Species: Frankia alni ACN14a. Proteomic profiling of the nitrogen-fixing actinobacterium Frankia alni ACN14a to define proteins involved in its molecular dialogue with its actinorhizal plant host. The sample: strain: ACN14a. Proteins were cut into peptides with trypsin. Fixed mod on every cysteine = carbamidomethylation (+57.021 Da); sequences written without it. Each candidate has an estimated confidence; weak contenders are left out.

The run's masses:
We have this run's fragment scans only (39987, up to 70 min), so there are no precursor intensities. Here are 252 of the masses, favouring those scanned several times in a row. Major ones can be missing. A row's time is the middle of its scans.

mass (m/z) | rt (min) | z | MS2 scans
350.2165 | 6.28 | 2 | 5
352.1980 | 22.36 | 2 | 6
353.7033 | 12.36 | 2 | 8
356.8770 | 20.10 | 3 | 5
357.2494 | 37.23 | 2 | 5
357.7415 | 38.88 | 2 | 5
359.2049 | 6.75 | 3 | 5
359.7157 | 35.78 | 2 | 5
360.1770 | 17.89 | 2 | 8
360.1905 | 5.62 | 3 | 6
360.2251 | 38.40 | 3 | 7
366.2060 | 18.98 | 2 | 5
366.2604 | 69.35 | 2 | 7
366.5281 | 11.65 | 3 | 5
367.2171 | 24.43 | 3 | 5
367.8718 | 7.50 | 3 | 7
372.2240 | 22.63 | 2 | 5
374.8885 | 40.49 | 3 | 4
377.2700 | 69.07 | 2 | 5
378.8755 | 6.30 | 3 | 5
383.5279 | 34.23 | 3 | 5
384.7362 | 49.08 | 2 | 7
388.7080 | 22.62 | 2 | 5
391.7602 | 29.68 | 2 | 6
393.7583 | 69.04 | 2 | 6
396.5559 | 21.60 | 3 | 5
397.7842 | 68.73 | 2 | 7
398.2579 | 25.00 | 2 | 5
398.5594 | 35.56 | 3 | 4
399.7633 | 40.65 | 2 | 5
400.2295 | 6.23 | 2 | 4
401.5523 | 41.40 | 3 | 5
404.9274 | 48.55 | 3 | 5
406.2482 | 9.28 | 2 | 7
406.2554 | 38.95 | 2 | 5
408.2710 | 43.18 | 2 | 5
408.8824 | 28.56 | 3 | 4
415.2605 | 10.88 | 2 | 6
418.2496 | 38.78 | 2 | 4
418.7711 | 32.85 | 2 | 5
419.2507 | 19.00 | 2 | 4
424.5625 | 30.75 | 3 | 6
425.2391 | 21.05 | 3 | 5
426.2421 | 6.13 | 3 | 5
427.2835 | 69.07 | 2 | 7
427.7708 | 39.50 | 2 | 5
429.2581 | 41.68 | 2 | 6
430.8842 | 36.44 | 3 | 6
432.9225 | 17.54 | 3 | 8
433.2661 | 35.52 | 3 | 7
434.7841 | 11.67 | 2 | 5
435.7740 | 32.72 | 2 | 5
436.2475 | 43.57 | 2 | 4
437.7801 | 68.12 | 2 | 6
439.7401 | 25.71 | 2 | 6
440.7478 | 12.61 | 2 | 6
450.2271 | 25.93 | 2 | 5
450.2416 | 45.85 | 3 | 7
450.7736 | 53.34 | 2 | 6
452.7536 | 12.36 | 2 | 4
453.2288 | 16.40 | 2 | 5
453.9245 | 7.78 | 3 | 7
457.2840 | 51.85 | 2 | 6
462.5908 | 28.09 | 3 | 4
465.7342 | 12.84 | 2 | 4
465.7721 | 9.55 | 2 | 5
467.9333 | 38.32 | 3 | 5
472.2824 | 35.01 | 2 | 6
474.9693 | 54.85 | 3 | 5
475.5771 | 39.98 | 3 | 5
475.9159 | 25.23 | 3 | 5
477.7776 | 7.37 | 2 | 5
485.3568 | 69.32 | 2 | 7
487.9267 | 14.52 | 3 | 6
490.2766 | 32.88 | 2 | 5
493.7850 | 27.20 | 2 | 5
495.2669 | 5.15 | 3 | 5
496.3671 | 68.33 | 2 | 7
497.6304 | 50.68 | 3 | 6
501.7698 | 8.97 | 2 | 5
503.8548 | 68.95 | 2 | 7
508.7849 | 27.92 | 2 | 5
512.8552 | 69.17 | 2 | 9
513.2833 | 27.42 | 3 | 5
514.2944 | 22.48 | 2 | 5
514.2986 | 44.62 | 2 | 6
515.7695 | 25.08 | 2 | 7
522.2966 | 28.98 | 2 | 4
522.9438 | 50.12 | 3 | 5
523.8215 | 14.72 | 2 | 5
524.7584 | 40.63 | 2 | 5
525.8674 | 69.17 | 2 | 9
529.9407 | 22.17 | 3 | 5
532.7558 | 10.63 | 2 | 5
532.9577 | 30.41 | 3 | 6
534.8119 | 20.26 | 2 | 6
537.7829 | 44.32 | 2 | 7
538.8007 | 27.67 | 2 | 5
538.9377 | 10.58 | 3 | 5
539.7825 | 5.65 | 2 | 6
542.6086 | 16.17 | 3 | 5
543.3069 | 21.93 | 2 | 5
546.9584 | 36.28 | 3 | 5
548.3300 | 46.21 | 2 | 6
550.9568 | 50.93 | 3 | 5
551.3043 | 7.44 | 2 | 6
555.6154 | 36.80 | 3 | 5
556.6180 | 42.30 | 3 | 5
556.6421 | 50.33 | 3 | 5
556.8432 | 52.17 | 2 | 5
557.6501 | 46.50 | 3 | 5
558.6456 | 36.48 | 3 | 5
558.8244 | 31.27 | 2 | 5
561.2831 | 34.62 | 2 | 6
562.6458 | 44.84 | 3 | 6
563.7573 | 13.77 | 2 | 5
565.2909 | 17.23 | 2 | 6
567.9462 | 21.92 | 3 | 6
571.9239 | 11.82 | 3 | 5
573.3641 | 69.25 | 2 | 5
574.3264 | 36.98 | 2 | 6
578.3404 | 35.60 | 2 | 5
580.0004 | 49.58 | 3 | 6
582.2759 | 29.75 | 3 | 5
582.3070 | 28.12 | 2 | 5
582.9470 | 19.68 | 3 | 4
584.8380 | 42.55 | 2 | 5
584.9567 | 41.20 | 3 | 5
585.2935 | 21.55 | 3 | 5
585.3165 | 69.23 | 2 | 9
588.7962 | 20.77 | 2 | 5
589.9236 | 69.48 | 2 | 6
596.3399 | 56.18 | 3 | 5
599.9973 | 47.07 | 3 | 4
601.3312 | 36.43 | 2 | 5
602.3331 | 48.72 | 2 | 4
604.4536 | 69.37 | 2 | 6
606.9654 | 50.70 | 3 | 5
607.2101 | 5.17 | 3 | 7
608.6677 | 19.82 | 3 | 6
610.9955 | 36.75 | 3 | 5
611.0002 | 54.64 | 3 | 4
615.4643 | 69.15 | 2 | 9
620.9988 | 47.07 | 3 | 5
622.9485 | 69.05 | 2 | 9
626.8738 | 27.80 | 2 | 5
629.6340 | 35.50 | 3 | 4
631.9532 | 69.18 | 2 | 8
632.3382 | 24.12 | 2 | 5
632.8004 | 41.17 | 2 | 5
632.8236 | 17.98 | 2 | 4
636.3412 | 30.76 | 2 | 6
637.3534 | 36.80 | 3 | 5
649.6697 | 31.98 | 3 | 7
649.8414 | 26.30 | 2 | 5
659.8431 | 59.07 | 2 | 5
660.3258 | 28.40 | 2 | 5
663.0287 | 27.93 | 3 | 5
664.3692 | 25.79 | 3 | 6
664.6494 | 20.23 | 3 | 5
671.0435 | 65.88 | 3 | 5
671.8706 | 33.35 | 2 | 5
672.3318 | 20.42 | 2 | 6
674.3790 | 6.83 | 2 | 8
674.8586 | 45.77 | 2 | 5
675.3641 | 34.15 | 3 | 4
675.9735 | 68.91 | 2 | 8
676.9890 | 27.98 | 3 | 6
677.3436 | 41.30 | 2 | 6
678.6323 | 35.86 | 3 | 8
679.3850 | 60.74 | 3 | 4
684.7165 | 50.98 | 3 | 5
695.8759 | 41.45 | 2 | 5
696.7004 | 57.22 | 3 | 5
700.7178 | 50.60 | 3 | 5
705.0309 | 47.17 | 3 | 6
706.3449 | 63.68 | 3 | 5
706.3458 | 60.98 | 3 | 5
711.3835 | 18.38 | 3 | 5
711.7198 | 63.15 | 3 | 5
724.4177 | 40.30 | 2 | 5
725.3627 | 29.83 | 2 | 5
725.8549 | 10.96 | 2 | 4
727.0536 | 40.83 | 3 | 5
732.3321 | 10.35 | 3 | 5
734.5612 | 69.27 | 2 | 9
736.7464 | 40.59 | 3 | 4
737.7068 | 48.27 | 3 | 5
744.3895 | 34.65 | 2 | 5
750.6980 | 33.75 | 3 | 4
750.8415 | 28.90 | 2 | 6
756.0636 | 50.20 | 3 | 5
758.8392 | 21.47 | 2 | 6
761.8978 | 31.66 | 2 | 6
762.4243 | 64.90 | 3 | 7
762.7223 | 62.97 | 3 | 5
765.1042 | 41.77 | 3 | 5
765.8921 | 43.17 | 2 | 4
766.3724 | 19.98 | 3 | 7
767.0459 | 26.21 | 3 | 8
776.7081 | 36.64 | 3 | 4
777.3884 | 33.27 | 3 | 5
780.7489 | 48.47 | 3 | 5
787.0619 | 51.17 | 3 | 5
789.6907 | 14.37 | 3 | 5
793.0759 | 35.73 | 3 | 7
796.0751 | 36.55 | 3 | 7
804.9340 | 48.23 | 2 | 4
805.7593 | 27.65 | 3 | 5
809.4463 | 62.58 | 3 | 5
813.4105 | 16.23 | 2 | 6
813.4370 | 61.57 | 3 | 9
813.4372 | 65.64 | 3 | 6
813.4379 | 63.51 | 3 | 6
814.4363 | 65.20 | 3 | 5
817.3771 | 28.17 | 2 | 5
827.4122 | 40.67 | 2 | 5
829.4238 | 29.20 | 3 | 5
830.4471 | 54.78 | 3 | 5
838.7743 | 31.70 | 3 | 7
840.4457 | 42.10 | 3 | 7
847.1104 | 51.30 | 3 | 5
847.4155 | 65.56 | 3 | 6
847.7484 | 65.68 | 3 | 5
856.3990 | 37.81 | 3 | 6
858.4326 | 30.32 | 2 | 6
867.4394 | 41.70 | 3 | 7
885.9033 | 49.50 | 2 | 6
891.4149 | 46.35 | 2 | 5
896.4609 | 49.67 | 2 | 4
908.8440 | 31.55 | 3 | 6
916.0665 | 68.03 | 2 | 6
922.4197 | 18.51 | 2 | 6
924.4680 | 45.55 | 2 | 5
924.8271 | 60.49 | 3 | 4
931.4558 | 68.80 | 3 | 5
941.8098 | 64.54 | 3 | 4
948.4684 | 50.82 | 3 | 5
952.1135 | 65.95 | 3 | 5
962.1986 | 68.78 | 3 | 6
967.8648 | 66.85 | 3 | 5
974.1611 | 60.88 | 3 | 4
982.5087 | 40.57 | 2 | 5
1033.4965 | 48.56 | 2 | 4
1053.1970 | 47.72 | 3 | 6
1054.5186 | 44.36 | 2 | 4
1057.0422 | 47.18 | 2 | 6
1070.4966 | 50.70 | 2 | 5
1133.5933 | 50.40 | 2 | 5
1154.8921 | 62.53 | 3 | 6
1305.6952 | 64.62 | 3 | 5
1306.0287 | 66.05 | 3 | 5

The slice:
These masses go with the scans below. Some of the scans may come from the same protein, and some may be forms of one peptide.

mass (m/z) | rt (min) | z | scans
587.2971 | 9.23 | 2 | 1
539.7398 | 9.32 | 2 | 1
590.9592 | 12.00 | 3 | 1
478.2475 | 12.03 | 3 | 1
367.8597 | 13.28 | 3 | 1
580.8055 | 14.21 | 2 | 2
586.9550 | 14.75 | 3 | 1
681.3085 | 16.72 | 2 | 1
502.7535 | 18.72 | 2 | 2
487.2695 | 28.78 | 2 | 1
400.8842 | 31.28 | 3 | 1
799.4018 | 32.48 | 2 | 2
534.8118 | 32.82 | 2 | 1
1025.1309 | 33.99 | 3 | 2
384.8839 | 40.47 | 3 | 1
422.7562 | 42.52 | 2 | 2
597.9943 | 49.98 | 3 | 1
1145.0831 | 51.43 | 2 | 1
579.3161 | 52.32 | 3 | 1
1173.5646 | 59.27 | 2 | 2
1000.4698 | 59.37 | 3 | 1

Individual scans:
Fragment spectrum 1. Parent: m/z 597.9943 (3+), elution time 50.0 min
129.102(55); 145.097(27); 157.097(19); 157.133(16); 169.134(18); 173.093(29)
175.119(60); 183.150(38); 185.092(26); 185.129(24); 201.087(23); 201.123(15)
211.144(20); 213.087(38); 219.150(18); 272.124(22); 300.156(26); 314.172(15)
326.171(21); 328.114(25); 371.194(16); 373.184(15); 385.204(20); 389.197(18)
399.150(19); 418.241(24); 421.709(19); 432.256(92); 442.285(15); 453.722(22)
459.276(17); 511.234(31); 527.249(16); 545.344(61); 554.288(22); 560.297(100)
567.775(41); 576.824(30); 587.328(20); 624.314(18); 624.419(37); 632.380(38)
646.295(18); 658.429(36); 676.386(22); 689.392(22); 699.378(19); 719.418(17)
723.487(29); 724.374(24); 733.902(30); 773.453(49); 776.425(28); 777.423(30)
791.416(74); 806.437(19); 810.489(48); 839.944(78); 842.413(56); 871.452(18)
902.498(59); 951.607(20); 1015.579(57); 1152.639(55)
Candidate sequences: {"LPDDAKHLEDLISVAR": 0.99}
Source protein: Ribosome-binding factor A (rbfA, Q0RDS6)
Matched peaks: 560.30 is y(15)+++, 432.26 is y(4), 839.94 is y(15)++, 791.42 is y(14)++, 545.34 is y(5), 175.12 is y(1), 902.50 is y(8), 1015.58 is y(9), 1152.64 is y(10), 773.45 is y(7), 567.78 is b(10)++, 183.15 is a(2), 213.09 is internal PD, 658.43 is y(6), 576.82 is y(10)++, 733.90 is y(13)++, 185.09 is internal PD-CO, 328.11 is internal PDD, 724.37 is b(13)++, 676.39 is y(12)++, 326.17 is b(3), 211.14 is b(2), 399.15 is internal PDDA, 389.20 is b(7)++, 624.31 is b(11)++, 527.25 is internal PDDAK, 201.12 is internal IS

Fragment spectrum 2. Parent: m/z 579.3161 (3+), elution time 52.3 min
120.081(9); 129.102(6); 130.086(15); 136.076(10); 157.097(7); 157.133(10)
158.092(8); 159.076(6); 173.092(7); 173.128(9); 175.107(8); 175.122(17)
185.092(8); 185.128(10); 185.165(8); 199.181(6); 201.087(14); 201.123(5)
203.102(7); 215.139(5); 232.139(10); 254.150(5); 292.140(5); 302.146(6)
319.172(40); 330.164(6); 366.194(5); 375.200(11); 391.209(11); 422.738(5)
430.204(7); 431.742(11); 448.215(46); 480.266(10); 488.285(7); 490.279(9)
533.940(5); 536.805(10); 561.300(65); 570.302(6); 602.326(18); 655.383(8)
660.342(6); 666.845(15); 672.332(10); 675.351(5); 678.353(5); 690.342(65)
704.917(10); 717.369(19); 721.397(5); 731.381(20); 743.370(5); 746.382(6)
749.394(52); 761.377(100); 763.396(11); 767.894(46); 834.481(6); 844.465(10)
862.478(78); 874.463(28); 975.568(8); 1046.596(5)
Candidate sequences: {"GPHVVTSALLAELESGR": 0.99}
Source protein: D-isomer specific 2-hydroxyacid dehydrogenase (FRAAL1979, Q0RPA4)
Matched peaks: 761.38 is y(7), 862.48 is b(9), 561.30 is y(5), 690.34 is y(6), 749.39 is b(8), 448.22 is y(4), 319.17 is y(3), 874.46 is y(8), 731.38 is b(8)-H2O, 175.12 is y(1), 201.09 is internal AE, 375.20 is b(8)++, 431.74 is b(9)++, 391.21 is b(4), 157.13 is internal AL-CO, 185.13 is internal AL, 672.33 is y(6)-H2O, 844.47 is b(9)-H2O, 232.14 is y(2), 490.28 is b(5), 173.13 is internal VT-CO, 975.57 is b(10), 158.09 is y(1)-NH3, 173.09 is internal AE-CO, 430.20 is y(4)-H2O, 488.29 is b(10)++, 302.15 is y(3)-NH3, 834.48 is a(9), 159.08 is internal SA, 660.34 is b(7)-H2O, 330.16 is internal LES, 678.35 is b(7), 201.12 is internal VT, 721.40 is a(8), 366.19 is b(8)-H2O++, 743.37 is y(7)-H2O, 1046.60 is b(11), 292.14 is b(3), 422.74 is b(9)-H2O++

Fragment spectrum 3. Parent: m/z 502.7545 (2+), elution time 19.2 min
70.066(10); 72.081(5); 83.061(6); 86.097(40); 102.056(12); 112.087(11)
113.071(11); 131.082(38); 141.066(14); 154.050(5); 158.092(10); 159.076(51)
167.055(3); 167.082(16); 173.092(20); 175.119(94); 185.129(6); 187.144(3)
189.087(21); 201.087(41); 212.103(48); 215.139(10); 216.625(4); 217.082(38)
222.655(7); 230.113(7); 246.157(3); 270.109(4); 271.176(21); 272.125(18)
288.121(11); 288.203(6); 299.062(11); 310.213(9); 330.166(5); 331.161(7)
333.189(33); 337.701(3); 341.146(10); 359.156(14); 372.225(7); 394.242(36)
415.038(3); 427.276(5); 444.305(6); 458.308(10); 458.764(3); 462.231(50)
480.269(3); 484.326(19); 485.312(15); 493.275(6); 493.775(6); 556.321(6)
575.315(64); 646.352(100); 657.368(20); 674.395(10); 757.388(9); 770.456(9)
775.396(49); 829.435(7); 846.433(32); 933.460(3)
Candidate sequences: {"ASAEALESAR": 0.99}
Source protein: Ribosome-binding factor A (rbfA, Q0RDS6)
Matched peaks: 646.35 is y(6), 175.12 is y(1), 575.32 is y(5), 159.08 is b(2), 462.23 is y(4), 775.40 is y(7), 212.10 is b(3)-H2O, 201.09 is internal AE, 86.10 is imm(L/I), 131.08 is a(2), 217.08 is internal ES, 333.19 is y(3), 846.43 is y(8), 189.09 is internal ES-CO, 173.09 is internal AE-CO, 272.13 is internal AEA, 141.07 is b(2)-H2O, 359.16 is b(4), 102.06 is imm(E), 112.09 is imm(R-NH3), 288.12 is internal SAE, 341.15 is b(4)-H2O, 158.09 is y(1)-NH3, 757.39 is y(7)-H2O, 230.11 is b(3), 331.16 is a(4), 185.13 is internal AL, 330.17 is internal LES, 270.11 is internal SAE-H2O, 246.16 is y(2), 933.46 is y(9)

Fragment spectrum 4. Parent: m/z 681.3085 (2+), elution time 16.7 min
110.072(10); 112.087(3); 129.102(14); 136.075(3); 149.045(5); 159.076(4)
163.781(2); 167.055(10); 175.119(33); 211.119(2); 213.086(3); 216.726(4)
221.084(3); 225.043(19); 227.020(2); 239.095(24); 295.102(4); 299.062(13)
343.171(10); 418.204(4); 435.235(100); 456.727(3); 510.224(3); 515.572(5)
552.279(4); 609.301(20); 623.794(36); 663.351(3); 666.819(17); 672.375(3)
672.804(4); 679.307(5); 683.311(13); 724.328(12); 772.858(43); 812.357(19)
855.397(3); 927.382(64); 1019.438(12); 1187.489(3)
Candidate sequences: {"DARPAGDEDPYR": 0.99}
Source protein: Ribosome-binding factor A (rbfA, Q0RDS6)
Matched peaks: 435.24 is y(3), 927.38 is b(9), 623.79 is y(11)++, 175.12 is y(1), 812.36 is b(8), 683.31 is b(7), 1019.44 is y(9), 343.17 is b(3), 679.31 is y(5), 672.80 is prec-NH3++, 418.20 is y(3)-NH3, 159.08 is a(2), 510.22 is y(9)++, 136.08 is imm(Y), 112.09 is imm(R-NH3), 1187.49 is b(11), 213.09 is internal DP

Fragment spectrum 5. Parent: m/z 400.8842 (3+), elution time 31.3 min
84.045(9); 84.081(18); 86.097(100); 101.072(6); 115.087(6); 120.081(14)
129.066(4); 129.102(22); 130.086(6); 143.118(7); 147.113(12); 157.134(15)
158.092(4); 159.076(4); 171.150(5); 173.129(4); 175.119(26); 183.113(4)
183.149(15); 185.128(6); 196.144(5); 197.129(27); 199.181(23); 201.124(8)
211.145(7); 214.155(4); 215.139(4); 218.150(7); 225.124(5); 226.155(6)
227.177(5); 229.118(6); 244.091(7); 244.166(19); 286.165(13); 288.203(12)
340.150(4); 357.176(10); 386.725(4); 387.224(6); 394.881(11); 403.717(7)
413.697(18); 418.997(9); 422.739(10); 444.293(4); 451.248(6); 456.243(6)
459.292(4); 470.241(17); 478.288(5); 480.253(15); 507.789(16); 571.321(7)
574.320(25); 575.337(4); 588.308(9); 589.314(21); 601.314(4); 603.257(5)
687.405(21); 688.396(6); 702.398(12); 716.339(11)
Candidate sequences: {"QLDAMRELPK": 0.99}
Source protein: D-isomer specific 2-hydroxyacid dehydrogenase (FRAAL1979, Q0RPA4)
Matched peaks: 86.10 is imm(L/I), 129.10 is y(1)-H2O, 244.17 is y(2), 84.08 is imm(K-NH3), 413.70 is b(7)-H2O++, 470.24 is b(8)-H2O++, 480.25 is y(8)++, 147.11 is y(1), 394.88 is prec-H2O+++, 357.18 is b(3), 422.74 is y(7)++, 84.05 is imm(E-H2O), 387.22 is y(6)++, 226.16 is y(2)-H2O, 130.09 is y(1)-NH3, 101.07 is a(1), 225.12 is b(2)-NH3, 214.16 is a(2), 340.15 is b(3)-NH3

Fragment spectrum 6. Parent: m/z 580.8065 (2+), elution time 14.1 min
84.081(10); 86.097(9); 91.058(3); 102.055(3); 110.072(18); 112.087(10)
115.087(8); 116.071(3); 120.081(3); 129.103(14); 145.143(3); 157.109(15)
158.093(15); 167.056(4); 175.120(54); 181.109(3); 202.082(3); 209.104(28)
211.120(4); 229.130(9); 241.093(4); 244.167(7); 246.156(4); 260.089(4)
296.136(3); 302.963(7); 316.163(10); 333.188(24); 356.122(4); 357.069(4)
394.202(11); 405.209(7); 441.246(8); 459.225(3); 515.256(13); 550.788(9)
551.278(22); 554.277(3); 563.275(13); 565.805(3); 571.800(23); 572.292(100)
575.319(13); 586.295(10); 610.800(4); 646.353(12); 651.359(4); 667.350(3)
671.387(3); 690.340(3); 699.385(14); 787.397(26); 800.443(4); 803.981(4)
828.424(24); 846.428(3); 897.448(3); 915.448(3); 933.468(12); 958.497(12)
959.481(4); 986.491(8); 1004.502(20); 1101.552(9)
Compared with scan 3, this peptide measures about 156.10 Da heavier. Shared peaks include that scan's y(1), y(2), y(3), y(5), y(6), y(8) and y(9). Moved by the same mass: that scan's b(4) to 515.26 (b(5) here).
Candidate sequences: {"RASAEALESAR": 0.99}
Source protein: Ribosome-binding factor A (rbfA, Q0RDS6)
Matched peaks: 572.29 is prec-NH3++, 175.12 is y(1), 333.19 is y(3), 828.42 is b(8), 571.80 is prec-H2O++, 1004.50 is y(10), 157.11 is y(1)-H2O, 158.09 is y(1)-NH3, 699.39 is b(7), 575.32 is y(5), 515.26 is b(5), 646.35 is y(6), 933.47 is y(9), 958.50 is a(10), 112.09 is imm(R-NH3), 316.16 is y(3)-NH3, 586.30 is b(6), 229.13 is y(2)-NH3, 86.10 is imm(L/I), 986.49 is b(10), 246.16 is y(2), 211.12 is b(2)-NH3, 846.43 is y(8), 915.45 is b(9), 671.39 is a(7), 102.06 is imm(E), 897.45 is b(9)-H2O

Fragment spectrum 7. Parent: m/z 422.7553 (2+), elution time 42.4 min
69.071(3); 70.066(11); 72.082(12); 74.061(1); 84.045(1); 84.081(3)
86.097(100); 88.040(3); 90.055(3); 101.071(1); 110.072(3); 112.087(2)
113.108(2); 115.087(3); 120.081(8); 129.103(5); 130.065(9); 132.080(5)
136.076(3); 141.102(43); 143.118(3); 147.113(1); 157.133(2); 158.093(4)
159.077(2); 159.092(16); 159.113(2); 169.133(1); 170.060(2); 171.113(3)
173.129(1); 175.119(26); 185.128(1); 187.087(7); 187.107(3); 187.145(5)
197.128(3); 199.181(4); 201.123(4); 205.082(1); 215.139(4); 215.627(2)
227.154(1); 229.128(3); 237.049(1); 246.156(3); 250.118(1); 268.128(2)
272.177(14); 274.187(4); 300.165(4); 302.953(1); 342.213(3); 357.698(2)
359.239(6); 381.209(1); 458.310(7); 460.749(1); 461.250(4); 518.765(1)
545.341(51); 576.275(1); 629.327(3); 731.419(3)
Candidate sequences: {"IWSVIAR": 0.99}
Source protein: D-isomer specific 2-hydroxyacid dehydrogenase (FRAAL1979, Q0RPA4)
Matched peaks: 86.10 is imm(L/I), 545.34 is y(5), 175.12 is y(1), 159.09 is imm(W), 272.18 is a(2), 72.08 is imm(V), 458.31 is y(4), 359.24 is y(3), 158.09 is y(1)-NH3, 731.42 is y(6), 342.21 is y(3)-NH3, 187.11 is internal SV, 246.16 is y(2), 229.13 is y(2)-NH3, 157.13 is internal IA-CO, 357.70 is y(6)-NH3++, 112.09 is imm(R-NH3), 159.11 is internal SV-CO, 185.13 is internal IA

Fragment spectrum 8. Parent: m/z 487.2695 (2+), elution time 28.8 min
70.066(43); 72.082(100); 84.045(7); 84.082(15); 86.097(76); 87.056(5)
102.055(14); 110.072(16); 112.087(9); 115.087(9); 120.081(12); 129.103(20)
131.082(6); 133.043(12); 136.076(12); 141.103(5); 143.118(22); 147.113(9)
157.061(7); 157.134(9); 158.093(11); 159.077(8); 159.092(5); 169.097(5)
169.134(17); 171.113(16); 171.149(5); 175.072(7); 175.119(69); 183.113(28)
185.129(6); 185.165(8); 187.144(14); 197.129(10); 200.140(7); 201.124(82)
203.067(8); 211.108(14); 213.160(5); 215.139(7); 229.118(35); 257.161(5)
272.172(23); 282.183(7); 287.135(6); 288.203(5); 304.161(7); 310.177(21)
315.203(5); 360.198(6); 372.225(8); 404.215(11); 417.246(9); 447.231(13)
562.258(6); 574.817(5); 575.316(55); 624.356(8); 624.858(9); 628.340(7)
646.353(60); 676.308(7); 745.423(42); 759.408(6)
Candidate sequences: {"EVVASALER": 0.99}
Source protein: Ribosome-binding factor A (rbfA, Q0RDS6)
Matched peaks: 72.08 is imm(V), 201.12 is a(2), 86.10 is imm(L/I), 175.12 is y(1), 646.35 is y(6), 575.32 is y(5), 745.42 is y(7), 229.12 is b(2), 143.12 is internal VA-CO, 310.18 is b(3)-H2O, 171.11 is internal VA, 102.06 is a(1), 211.11 is b(2)-H2O, 158.09 is y(1)-NH3, 157.13 is internal AL-CO, 417.25 is y(3), 112.09 is imm(R-NH3), 159.08 is internal AS, 84.05 is imm(E-H2O), 628.34 is y(6)-H2O, 304.16 is y(2), 185.13 is internal AL, 287.14 is y(2)-NH3, 131.08 is internal AS-CO

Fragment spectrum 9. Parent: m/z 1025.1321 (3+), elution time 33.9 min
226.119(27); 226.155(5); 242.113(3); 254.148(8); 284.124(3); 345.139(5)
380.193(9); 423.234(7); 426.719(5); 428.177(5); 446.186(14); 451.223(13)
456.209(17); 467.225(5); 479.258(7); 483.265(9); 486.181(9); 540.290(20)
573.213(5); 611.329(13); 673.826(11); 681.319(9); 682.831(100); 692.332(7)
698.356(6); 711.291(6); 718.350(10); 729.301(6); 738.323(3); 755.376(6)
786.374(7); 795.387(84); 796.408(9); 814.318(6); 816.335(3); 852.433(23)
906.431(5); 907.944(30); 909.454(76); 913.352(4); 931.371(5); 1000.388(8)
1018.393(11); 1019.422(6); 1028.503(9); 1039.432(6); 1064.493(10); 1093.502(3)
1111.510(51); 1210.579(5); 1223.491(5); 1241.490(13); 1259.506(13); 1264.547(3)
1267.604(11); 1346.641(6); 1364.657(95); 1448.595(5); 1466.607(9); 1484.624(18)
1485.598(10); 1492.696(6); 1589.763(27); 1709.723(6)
Candidate sequences: {"SAADTPDASDSPGSPGAPGAPGVSDGPGSAGPGGPR": 0.99}
Source protein: NADH-quinone oxidoreductase subunit J (nuoJ, Q0RRV9)
Matched peaks: 682.83 is y(16)++, 1364.66 is y(16), 795.39 is y(19)++, 909.45 is y(11), 1111.51 is y(13), 907.94 is y(22)++, 226.12 is internal PGA, 1589.76 is y(19), 852.43 is y(10), 540.29 is y(6), 1484.62 is b(17), 456.21 is internal PGVSD, 446.19 is b(5), 611.33 is y(7), 1259.51 is b(14), 1241.49 is b(14)-H2O, 1267.60 is y(15), 1018.39 is b(11), 673.83 is y(16)-H2O++, 718.35 is y(17)++, 486.18 is internal PDASD, 1028.50 is y(25)++, 1466.61 is b(17)-H2O, 483.27 is y(5), 380.19 is internal PGAPG, 1000.39 is b(11)-H2O, 254.15 is internal PGV, 479.26 is internal PGAPGV, 786.37 is y(19)-H2O++, 755.38 is y(9), 711.29 is b(8)-H2O, 1492.70 is y(18), 729.30 is b(8), 698.36 is y(8), 1346.64 is y(16)-H2O, 1709.72 is b(20), 573.21 is internal PDASDS, 1210.58 is y(14), 428.18 is b(5)-H2O, 426.72 is y(10)++, 467.23 is internal PGSPGA, 345.14 is b(4), 931.37 is b(10), 913.35 is b(10)-H2O, 242.11 is internal SPG, 284.12 is internal PDA, 1093.50 is y(13)-H2O, 816.34 is b(9)

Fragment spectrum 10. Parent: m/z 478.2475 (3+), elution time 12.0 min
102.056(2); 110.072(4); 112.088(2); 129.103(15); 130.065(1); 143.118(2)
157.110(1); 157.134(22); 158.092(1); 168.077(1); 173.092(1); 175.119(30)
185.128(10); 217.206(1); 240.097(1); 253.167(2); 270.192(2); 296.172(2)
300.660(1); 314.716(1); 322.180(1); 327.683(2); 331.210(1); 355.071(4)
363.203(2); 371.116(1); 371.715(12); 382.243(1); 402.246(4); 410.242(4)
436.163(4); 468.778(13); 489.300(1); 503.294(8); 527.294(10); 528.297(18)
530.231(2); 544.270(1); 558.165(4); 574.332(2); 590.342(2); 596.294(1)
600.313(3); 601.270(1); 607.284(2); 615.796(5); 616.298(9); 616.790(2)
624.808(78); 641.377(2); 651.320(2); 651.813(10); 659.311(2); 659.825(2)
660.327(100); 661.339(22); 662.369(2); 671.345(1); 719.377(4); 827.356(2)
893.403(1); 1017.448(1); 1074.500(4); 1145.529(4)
Candidate sequences: {"IAGSNRDETWKR": 0.99}
Source protein: Transcriptional regulator (FRAAL0187, Q0RU79)
Matched peaks: 660.33 is y(11)++, 624.81 is y(10)++, 175.12 is y(1), 157.13 is a(2), 651.81 is y(11)-NH3++, 185.13 is b(2), 616.30 is y(10)-NH3++, 615.80 is y(10)-H2O++, 719.38 is y(5), 112.09 is imm(R-NH3), 651.32 is y(11)-H2O++, 590.34 is y(4), 102.06 is imm(E), 158.09 is y(1)-NH3, 596.29 is y(9)++, 544.27 is y(8)-NH3++, 157.11 is y(1)-H2O

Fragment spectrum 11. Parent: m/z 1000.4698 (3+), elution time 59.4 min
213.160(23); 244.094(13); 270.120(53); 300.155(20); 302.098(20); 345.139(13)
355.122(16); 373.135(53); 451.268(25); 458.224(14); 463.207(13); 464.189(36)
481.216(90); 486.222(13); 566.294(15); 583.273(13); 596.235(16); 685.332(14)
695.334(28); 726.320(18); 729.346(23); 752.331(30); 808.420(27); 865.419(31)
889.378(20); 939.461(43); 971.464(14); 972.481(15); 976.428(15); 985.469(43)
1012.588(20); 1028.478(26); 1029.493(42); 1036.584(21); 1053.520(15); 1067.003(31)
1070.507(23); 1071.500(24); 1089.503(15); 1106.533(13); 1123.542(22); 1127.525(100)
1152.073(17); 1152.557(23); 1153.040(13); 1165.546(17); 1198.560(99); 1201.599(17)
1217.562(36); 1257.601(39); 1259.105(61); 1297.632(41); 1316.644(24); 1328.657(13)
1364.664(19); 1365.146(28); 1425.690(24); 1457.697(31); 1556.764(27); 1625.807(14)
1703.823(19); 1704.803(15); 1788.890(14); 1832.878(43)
Candidate sequences: {"ADGEIPVNDHYYSLQVAGMMIEDLYR": 0.99}
Source protein: Uncharacterized protein (FRAAL0371, Q0RTQ1)
Matched peaks: 1127.53 is y(9), 1198.56 is y(10), 373.14 is b(4), 939.46 is y(7), 1297.63 is y(11), 1257.60 is y(21)++, 1217.56 is b(22)++, 695.33 is y(5), 808.42 is y(6), 451.27 is y(3), 1425.69 is y(12), 1070.51 is y(8), 300.16 is internal GEI, 302.10 is internal DGE, 726.32 is internal PVNDHY, 355.12 is b(4)-H2O, 566.29 is y(4), 458.22 is a(5), 1625.81 is y(14), 1788.89 is y(15), 486.22 is b(5), 1153.04 is b(21)++, 244.09 is b(3), 583.27 is b(6), 345.14 is a(4)

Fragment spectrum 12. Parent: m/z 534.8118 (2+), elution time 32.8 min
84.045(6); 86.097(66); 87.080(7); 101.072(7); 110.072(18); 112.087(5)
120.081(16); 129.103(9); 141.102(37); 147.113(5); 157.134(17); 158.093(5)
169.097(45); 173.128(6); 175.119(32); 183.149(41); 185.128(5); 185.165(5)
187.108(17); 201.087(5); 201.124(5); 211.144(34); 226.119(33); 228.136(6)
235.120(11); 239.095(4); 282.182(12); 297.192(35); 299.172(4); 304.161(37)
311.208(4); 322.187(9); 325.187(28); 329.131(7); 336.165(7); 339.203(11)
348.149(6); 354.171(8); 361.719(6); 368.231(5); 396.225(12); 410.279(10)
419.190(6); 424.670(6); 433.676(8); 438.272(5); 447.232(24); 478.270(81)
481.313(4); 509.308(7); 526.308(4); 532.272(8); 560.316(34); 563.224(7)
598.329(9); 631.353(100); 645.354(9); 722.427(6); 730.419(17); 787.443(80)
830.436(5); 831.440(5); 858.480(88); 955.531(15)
Candidate sequences: {"LPAGVALSNAR": 0.99}
Source protein: D-isomer specific 2-hydroxyacid dehydrogenase (FRAAL1979, Q0RPA4)
Matched peaks: 631.35 is y(6), 858.48 is y(9), 478.27 is y(10)++, 787.44 is y(8), 86.10 is imm(L/I), 169.10 is internal PA, 183.15 is a(2), 141.10 is internal PA-CO, 560.32 is y(5), 211.14 is b(2), 226.12 is internal PAG, 175.12 is y(1), 325.19 is internal PAGV, 447.23 is y(4), 730.42 is y(7), 955.53 is y(10), 282.18 is b(3), 396.23 is internal PAGVA, 339.20 is b(4), 410.28 is a(5), 509.31 is b(6), 173.13 is internal LS-CO, 228.14 is internal AGV, 201.12 is internal LS, 112.09 is imm(R-NH3), 438.27 is b(5), 158.09 is y(1)-NH3, 481.31 is a(6), 311.21 is a(4), 299.17 is internal AGVA
Probable second peptide in the scan: AIHPHDVGQLLDER/3 at m/z 533.95, with 185.13 is b(2), 304.16 is y(2), 322.19 is b(3), 419.19 is y(3), 532.27 is y(4), 645.35 is y(5), 830.44 is y(7)

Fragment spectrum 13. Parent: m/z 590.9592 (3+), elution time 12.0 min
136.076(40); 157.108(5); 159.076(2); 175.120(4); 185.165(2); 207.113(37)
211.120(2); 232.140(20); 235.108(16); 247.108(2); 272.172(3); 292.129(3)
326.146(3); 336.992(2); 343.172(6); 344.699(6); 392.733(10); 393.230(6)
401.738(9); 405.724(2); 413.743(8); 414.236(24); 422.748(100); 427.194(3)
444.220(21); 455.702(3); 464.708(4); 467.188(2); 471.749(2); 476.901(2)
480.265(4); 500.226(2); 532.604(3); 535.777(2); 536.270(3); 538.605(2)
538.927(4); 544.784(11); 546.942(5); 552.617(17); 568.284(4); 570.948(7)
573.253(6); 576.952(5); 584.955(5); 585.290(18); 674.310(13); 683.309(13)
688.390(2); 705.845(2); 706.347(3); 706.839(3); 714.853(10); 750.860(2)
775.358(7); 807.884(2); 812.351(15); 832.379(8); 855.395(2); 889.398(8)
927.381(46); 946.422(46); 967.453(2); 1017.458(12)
Relative to scan 4, this peptide measures about 409.25 Da heavier. Recurring here: that scan's b(3), b(7), b(8), b(9) and y(1). Shifted by that mass, divided by the ion's charge: scan 4's y(9)++ to 714.85 (y(12)++ here).
Candidate sequences: {"DARPAGDEDPYRRPR": 0.99}
Source protein: Ribosome-binding factor A (rbfA, Q0RDS6)
Matched peaks: 422.75 is y(6)++, 927.38 is b(9), 136.08 is imm(Y), 414.24 is y(6)-NH3++, 552.62 is y(14)+++, 812.35 is b(8), 683.31 is b(7), 544.78 is y(8)++, 714.85 is y(12)++, 343.17 is b(3), 584.96 is prec-H2O+++, 157.11 is y(1)-H2O, 480.27 is y(7)++, 568.28 is b(6), 175.12 is y(1), 536.27 is y(8)-NH3++, 326.15 is b(3)-NH3, 272.17 is y(2), 159.08 is a(2), 476.90 is y(12)+++, 535.78 is y(8)-H2O++, 705.85 is y(12)-H2O++, 471.75 is y(7)-NH3++
Probable second peptide in the scan: YAGGGTTEPDGR/2 at m/z 590.77, with 232.14 is y(2), 235.11 is b(2), 292.13 is b(3), 444.22 is y(4), 674.31 is y(6), 775.36 is y(7), 832.38 is y(8), 889.40 is y(9), 946.42 is y(10), 1017.46 is y(11)

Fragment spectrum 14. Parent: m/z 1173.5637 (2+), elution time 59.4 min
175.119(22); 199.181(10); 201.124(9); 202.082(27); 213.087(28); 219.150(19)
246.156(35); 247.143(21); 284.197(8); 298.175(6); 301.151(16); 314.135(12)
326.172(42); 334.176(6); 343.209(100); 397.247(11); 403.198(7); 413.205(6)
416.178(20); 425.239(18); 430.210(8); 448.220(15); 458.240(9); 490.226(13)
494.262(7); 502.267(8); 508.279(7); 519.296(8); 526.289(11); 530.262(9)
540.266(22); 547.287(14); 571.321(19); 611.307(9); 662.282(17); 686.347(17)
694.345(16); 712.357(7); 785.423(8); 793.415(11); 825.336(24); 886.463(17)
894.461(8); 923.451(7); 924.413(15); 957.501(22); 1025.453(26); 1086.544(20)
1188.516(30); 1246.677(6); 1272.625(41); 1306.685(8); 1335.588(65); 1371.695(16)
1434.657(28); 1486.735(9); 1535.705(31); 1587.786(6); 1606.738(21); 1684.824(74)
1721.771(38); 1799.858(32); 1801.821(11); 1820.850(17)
Candidate sequences: {"VTPDLVDATVFYTVYGDEDAR": 0.99}
Source protein: Ribosome-binding factor A (rbfA, Q0RDS6)
Matched peaks: 1335.59 is y(11), 326.17 is internal PDL, 1721.77 is y(15), 246.16 is y(2), 1535.71 is y(13), 1188.52 is y(10), 1434.66 is y(12), 213.09 is internal PD, 1025.45 is y(9), 825.34 is y(7), 175.12 is y(1), 540.27 is internal PDLVD, 1606.74 is y(14), 425.24 is internal PDLV, 662.28 is y(6), 1820.85 is y(16), 924.41 is y(8), 490.23 is y(4), 314.14 is internal TPD, 526.29 is b(5), 793.42 is b(8)-H2O, 201.12 is b(2), 611.31 is internal PDLVDA, 894.46 is b(9)-H2O, 508.28 is b(5)-H2O, 413.21 is b(4), 298.18 is b(3)
Probable second peptide in the scan: FVSNVDPTDVWEATVDLDPAR/2 at m/z 1173.57, with 247.14 is b(2), 334.18 is b(3), 343.21 is y(3), 448.22 is b(4), 458.24 is y(4), 547.29 is b(5), 571.32 is y(5), 686.35 is y(6), 886.46 is y(8), 957.50 is y(9), 1086.54 is y(10), 1272.63 is y(11), 1371.70 is y(12), 1684.82 is y(15), 1799.86 is y(16)

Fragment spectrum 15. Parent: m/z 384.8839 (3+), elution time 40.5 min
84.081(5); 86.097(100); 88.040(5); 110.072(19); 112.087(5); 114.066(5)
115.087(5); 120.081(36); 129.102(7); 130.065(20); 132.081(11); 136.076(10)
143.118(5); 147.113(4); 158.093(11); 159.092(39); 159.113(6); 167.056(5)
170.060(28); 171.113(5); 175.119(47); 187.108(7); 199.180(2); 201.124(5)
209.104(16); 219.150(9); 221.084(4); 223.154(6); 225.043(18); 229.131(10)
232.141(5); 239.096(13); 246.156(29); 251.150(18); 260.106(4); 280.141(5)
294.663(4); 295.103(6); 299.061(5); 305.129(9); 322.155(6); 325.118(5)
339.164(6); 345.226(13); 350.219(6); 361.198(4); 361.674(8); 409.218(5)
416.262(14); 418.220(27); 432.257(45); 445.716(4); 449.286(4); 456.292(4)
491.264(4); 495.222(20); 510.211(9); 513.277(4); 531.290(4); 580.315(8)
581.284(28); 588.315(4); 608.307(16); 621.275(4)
Candidate sequences: {"HLEDLISVAR": 0.99}
Source protein: Ribosome-binding factor A (rbfA, Q0RDS6)
Matched peaks: 86.10 is imm(L/I), 175.12 is y(1), 432.26 is y(4), 246.16 is y(2), 495.22 is b(4), 110.07 is imm(H), 251.15 is b(2), 608.31 is b(5), 345.23 is y(3), 158.09 is y(1)-NH3, 229.13 is y(2)-NH3, 187.11 is internal SV, 223.15 is a(2), 159.11 is internal SV-CO, 171.11 is internal VA, 112.09 is imm(R-NH3), 201.12 is internal IS, 143.12 is internal VA-CO, 88.04 is imm(D), 361.20 is b(6)++

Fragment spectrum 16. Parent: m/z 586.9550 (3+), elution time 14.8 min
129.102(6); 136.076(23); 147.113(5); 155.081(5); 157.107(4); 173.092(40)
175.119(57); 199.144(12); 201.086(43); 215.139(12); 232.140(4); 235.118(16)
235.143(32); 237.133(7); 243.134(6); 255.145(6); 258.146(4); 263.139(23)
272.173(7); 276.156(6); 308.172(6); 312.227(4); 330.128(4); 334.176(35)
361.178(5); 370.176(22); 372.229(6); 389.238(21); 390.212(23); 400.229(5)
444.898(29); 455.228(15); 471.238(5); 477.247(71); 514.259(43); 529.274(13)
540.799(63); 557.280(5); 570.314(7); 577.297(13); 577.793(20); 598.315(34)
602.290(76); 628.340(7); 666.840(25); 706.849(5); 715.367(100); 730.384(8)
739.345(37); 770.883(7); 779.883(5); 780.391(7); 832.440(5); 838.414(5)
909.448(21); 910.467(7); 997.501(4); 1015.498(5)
Candidate sequences: {"AEEPHDHAEEVALRR": 0.99}
Source protein: Riboflavin/cytosine deaminase (FRAAL5222, Q0RF92)
Matched peaks: 715.37 is y(12)++, 477.25 is y(12)+++, 540.80 is y(9)++, 175.12 is y(1), 201.09 is b(2), 173.09 is a(2), 598.32 is y(10)++, 666.84 is y(11)++, 770.88 is y(13)-H2O++, 780.39 is y(13)++ isotope, 372.23 is y(6)++, 706.85 is y(12)-NH3++, 779.88 is y(13)++, 330.13 is b(3), 157.11 is y(1)-H2O

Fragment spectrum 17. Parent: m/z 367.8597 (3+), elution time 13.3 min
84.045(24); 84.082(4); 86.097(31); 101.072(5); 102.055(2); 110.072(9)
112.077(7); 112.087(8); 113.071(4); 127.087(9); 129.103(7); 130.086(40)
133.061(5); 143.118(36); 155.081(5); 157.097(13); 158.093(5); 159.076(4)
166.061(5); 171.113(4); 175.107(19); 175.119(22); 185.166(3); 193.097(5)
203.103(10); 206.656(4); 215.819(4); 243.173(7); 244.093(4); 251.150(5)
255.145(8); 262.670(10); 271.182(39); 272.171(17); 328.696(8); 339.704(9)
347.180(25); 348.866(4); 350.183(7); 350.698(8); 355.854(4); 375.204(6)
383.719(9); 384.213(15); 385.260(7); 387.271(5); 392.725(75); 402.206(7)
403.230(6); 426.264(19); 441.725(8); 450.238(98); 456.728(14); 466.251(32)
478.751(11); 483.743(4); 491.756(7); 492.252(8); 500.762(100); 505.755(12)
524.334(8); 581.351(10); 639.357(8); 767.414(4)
Candidate sequences: {"TTDQDRLPR": 0.99}
Source protein: Uncharacterized protein (FRAAL0371, Q0RTQ1)
Matched peaks: 500.76 is y(8)++, 450.24 is y(7)++, 392.73 is y(6)++, 271.18 is y(4)++, 86.10 is imm(L/I), 84.05 is imm(Q-NH3), 175.12 is y(1), 175.11 is a(2), 272.17 is y(2), 384.21 is y(6)-NH3++, 203.10 is b(2), 262.67 is y(4)-NH3++, 383.72 is y(6)-H2O++, 639.36 is y(5)-NH3, 112.09 is imm(R-NH3), 328.70 is y(5)++, 524.33 is y(4)-NH3, 255.15 is y(2)-NH3, 492.25 is y(8)-NH3++, 441.73 is y(7)-NH3++, 491.76 is y(8)-H2O++, 385.26 is y(3), 158.09 is y(1)-NH3, 101.07 is imm(Q), 767.41 is y(6)-NH3, 244.09 is internal DQ

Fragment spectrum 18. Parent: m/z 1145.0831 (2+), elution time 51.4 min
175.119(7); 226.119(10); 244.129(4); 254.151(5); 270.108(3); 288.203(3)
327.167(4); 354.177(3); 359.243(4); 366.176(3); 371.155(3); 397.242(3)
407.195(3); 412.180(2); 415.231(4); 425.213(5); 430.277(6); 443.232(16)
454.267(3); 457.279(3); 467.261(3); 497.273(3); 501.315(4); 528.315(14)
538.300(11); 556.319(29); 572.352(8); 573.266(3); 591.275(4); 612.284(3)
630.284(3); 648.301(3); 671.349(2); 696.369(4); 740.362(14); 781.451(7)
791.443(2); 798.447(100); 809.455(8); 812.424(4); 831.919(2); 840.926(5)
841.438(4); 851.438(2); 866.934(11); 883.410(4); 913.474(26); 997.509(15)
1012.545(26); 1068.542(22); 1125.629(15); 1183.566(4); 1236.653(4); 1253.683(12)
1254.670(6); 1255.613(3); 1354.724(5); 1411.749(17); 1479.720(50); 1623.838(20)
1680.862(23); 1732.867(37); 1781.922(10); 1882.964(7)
Candidate sequences: {"ASGIGGIPGVPGAADAPGTADLPNGR selected as M+1": 0.90}
Source protein: NADH-quinone oxidoreductase subunit J (nuoJ, Q0RRV9)
Matched peaks: 1479.72 is y(16), 1732.87 is b(21), 556.32 is b(7), 1068.54 is y(11), 443.23 is b(6), 997.51 is y(10), 740.36 is y(16)++, 528.32 is a(7), 538.30 is b(7)-H2O, 866.93 is y(19)++, 226.12 is internal PGA, 809.46 is b(10), 175.12 is y(1), 425.21 is b(6)-H2O, 254.15 is internal PGV, 1183.57 is y(12), 415.23 is a(6), 327.17 is internal APGT, 883.41 is y(9)-NH3, 671.35 is y(6), 791.44 is b(10)-H2O, 412.18 is internal PGAAD
Probable second peptide in the scan: GSVYTTGPDGTQIVDPEAAAALR/2 at m/z 1145.07, with 244.13 is b(3), 288.20 is y(2), 359.24 is y(3), 407.20 is b(4), 430.28 is y(4), 501.32 is y(5), 572.35 is y(6), 798.45 is y(8), 913.47 is y(9), 1012.55 is y(10), 1125.63 is y(11), 1253.68 is y(12), 1411.75 is y(14), 1623.84 is y(16), 1680.86 is y(17), 1882.96 is y(19)

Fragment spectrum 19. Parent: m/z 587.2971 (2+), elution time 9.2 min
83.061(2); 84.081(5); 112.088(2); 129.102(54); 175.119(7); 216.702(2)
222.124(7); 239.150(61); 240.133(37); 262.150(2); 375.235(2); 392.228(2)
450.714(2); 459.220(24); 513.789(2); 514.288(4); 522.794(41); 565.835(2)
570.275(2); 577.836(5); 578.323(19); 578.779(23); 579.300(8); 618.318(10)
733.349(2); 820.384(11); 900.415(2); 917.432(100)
Candidate sequences: {"QKPSDNELSR": 0.99}
Source protein: Uncharacterized protein (FRAAL0371, Q0RTQ1)
Matched peaks: 917.43 is y(8), 239.15 is b(2)-H2O, 240.13 is b(2)-NH3, 459.22 is y(8)++, 578.78 is prec-NH3++, 820.38 is y(7), 618.32 is y(5), 175.12 is y(1), 84.08 is imm(K-NH3), 375.24 is y(3), 733.35 is y(6), 112.09 is imm(R-NH3), 262.15 is y(2)

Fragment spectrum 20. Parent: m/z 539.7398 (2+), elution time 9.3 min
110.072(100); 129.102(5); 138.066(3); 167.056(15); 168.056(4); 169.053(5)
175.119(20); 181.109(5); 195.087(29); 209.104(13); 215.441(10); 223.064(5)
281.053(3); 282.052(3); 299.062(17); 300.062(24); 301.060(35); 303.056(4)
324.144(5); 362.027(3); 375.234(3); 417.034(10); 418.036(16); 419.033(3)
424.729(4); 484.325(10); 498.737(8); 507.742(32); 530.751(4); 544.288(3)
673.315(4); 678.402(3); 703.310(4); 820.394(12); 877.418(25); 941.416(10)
Candidate sequences: {"HGFEAM[Oxidation]NTR": 0.55}
Source protein: Transcriptional regulator (FRAAL0187, Q0RU79), if the peptide is right
Matched peaks: 110.07 is imm(H), 507.74 is prec-CH4SO++, 195.09 is b(2), 877.42 is y(8)-CH4SO, 175.12 is y(1), 820.39 is y(7)-CH4SO, 941.42 is y(8), 324.14 is b(3)-H2O, 544.29 is y(5)-CH4SO

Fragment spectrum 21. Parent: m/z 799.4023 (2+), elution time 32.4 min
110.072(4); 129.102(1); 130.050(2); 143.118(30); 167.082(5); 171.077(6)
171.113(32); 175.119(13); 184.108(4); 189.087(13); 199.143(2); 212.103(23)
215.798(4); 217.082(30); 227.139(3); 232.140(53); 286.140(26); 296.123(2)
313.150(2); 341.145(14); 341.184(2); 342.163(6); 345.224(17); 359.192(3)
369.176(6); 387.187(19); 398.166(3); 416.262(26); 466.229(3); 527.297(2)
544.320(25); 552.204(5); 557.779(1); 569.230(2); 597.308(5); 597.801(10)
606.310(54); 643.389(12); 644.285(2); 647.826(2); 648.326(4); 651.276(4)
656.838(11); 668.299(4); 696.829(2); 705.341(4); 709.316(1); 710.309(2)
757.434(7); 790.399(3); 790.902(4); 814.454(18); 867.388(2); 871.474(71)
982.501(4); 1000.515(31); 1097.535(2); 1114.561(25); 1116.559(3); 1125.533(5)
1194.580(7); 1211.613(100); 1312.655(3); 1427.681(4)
Candidate sequences: {"GLDTPNEGGNVQAIGR": 0.99}
Source protein: NADH-quinone oxidoreductase subunit J (nuoJ, Q0RRV9)
Matched peaks: 1211.61 is y(12), 871.47 is y(9), 606.31 is y(12)++, 232.14 is y(2), 171.11 is b(2), 1000.52 is y(10), 217.08 is internal DT, 143.12 is a(2), 286.14 is b(3), 416.26 is y(4), 1114.56 is y(11), 544.32 is y(5), 212.10 is internal PN, 387.19 is b(4), 814.45 is y(8), 345.22 is y(3), 341.15 is internal PNE, 189.09 is internal DT-CO, 175.12 is y(1), 643.39 is y(6), 656.84 is y(13)++, 597.80 is y(12)-NH3++, 1194.58 is y(12)-NH3, 757.43 is y(7), 369.18 is b(4)-H2O, 597.31 is y(12)-H2O++, 184.11 is internal PN-CO, 648.33 is y(13)-NH3++, 705.34 is y(14)-H2O++, 1427.68 is y(14), 982.50 is y(10)-H2O, 790.90 is prec-H2O++ isotope, 1312.66 is y(13), 790.40 is prec-H2O++, 359.19 is a(4), 398.17 is internal PNEG, 466.23 is b(5)-H2O, 313.15 is internal TPN, 569.23 is internal PNEGGN, 1097.54 is y(11)-NH3, 527.30 is y(5)-NH3, 647.83 is y(13)-H2O++, 557.78 is y(11)++, 709.32 is b(7)-H2O

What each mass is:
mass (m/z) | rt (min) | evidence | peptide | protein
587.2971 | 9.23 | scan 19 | QKPSDNELSR | Uncharacterized protein (Q0RTQ1)
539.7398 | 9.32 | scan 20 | HGFEAM[Oxidation]NTR (uncertain) | Transcriptional regulator (Q0RU79), if the peptide is right
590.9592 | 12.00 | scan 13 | DARPAGDEDPYRRPR | rbfA
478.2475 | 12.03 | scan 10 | IAGSNRDETWKR | Transcriptional regulator (Q0RU79)
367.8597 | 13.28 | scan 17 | TTDQDRLPR | Uncharacterized protein (Q0RTQ1)
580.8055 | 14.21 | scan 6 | RASAEALESAR | rbfA
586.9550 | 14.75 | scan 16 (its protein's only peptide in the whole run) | AEEPHDHAEEVALRR | Riboflavin/cytosine deaminase (Q0RF92) (rests on one peptide)
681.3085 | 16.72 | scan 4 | DARPAGDEDPYR | rbfA
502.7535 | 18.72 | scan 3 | ASAEALESAR | rbfA
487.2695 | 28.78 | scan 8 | EVVASALER | rbfA
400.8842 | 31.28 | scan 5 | QLDAMRELPK | D-isomer specific 2-hydroxyacid dehydrogenase (Q0RPA4)
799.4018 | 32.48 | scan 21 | GLDTPNEGGNVQAIGR | nuoJ
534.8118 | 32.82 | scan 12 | LPAGVALSNAR | D-isomer specific 2-hydroxyacid dehydrogenase (Q0RPA4)
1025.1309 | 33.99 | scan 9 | SAADTPDASDSPGSPGAPGAPGVSDGPGSAGPGGPR | nuoJ
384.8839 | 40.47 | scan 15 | HLEDLISVAR | rbfA
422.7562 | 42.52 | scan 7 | IWSVIAR | D-isomer specific 2-hydroxyacid dehydrogenase (Q0RPA4)
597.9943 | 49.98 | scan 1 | LPDDAKHLEDLISVAR | rbfA
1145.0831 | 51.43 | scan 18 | ASGIGGIPGVPGAADAPGTADLPNGR selected as M+1 | nuoJ
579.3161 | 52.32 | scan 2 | GPHVVTSALLAELESGR | D-isomer specific 2-hydroxyacid dehydrogenase (Q0RPA4)
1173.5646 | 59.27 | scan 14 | VTPDLVDATVFYTVYGDEDAR | rbfA
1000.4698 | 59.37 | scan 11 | ADGEIPVNDHYYSLQVAGMMIEDLYR | Uncharacterized protein (Q0RTQ1)

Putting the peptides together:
- Scans 1, 3, 4, 6, 8, 13, 14 and 15: 8 peptides of Ribosome-binding factor A (rbfA, Q0RDS6). These scans cover residues 16-24, 41-72, 98-113 and 125-139 of its 203 residues.
- Scans 2, 5, 7 and 12: 4 peptides of D-isomer specific 2-hydroxyacid dehydrogenase (FRAAL1979, Q0RPA4). These scans cover residues 55-64, 82-92, 223-239 and 281-287 of its 303 residues.
- Scans 9, 18 and 21: 3 peptides of NADH-quinone oxidoreductase subunit J (nuoJ, Q0RRV9). These scans cover residues 138-153 and 234-295 of its 358 residues.
- Scans 11, 17 and 19: 3 peptides of Uncharacterized protein (FRAAL0371, Q0RTQ1). These scans cover residues 205-213 and 357-392 of its 622 residues.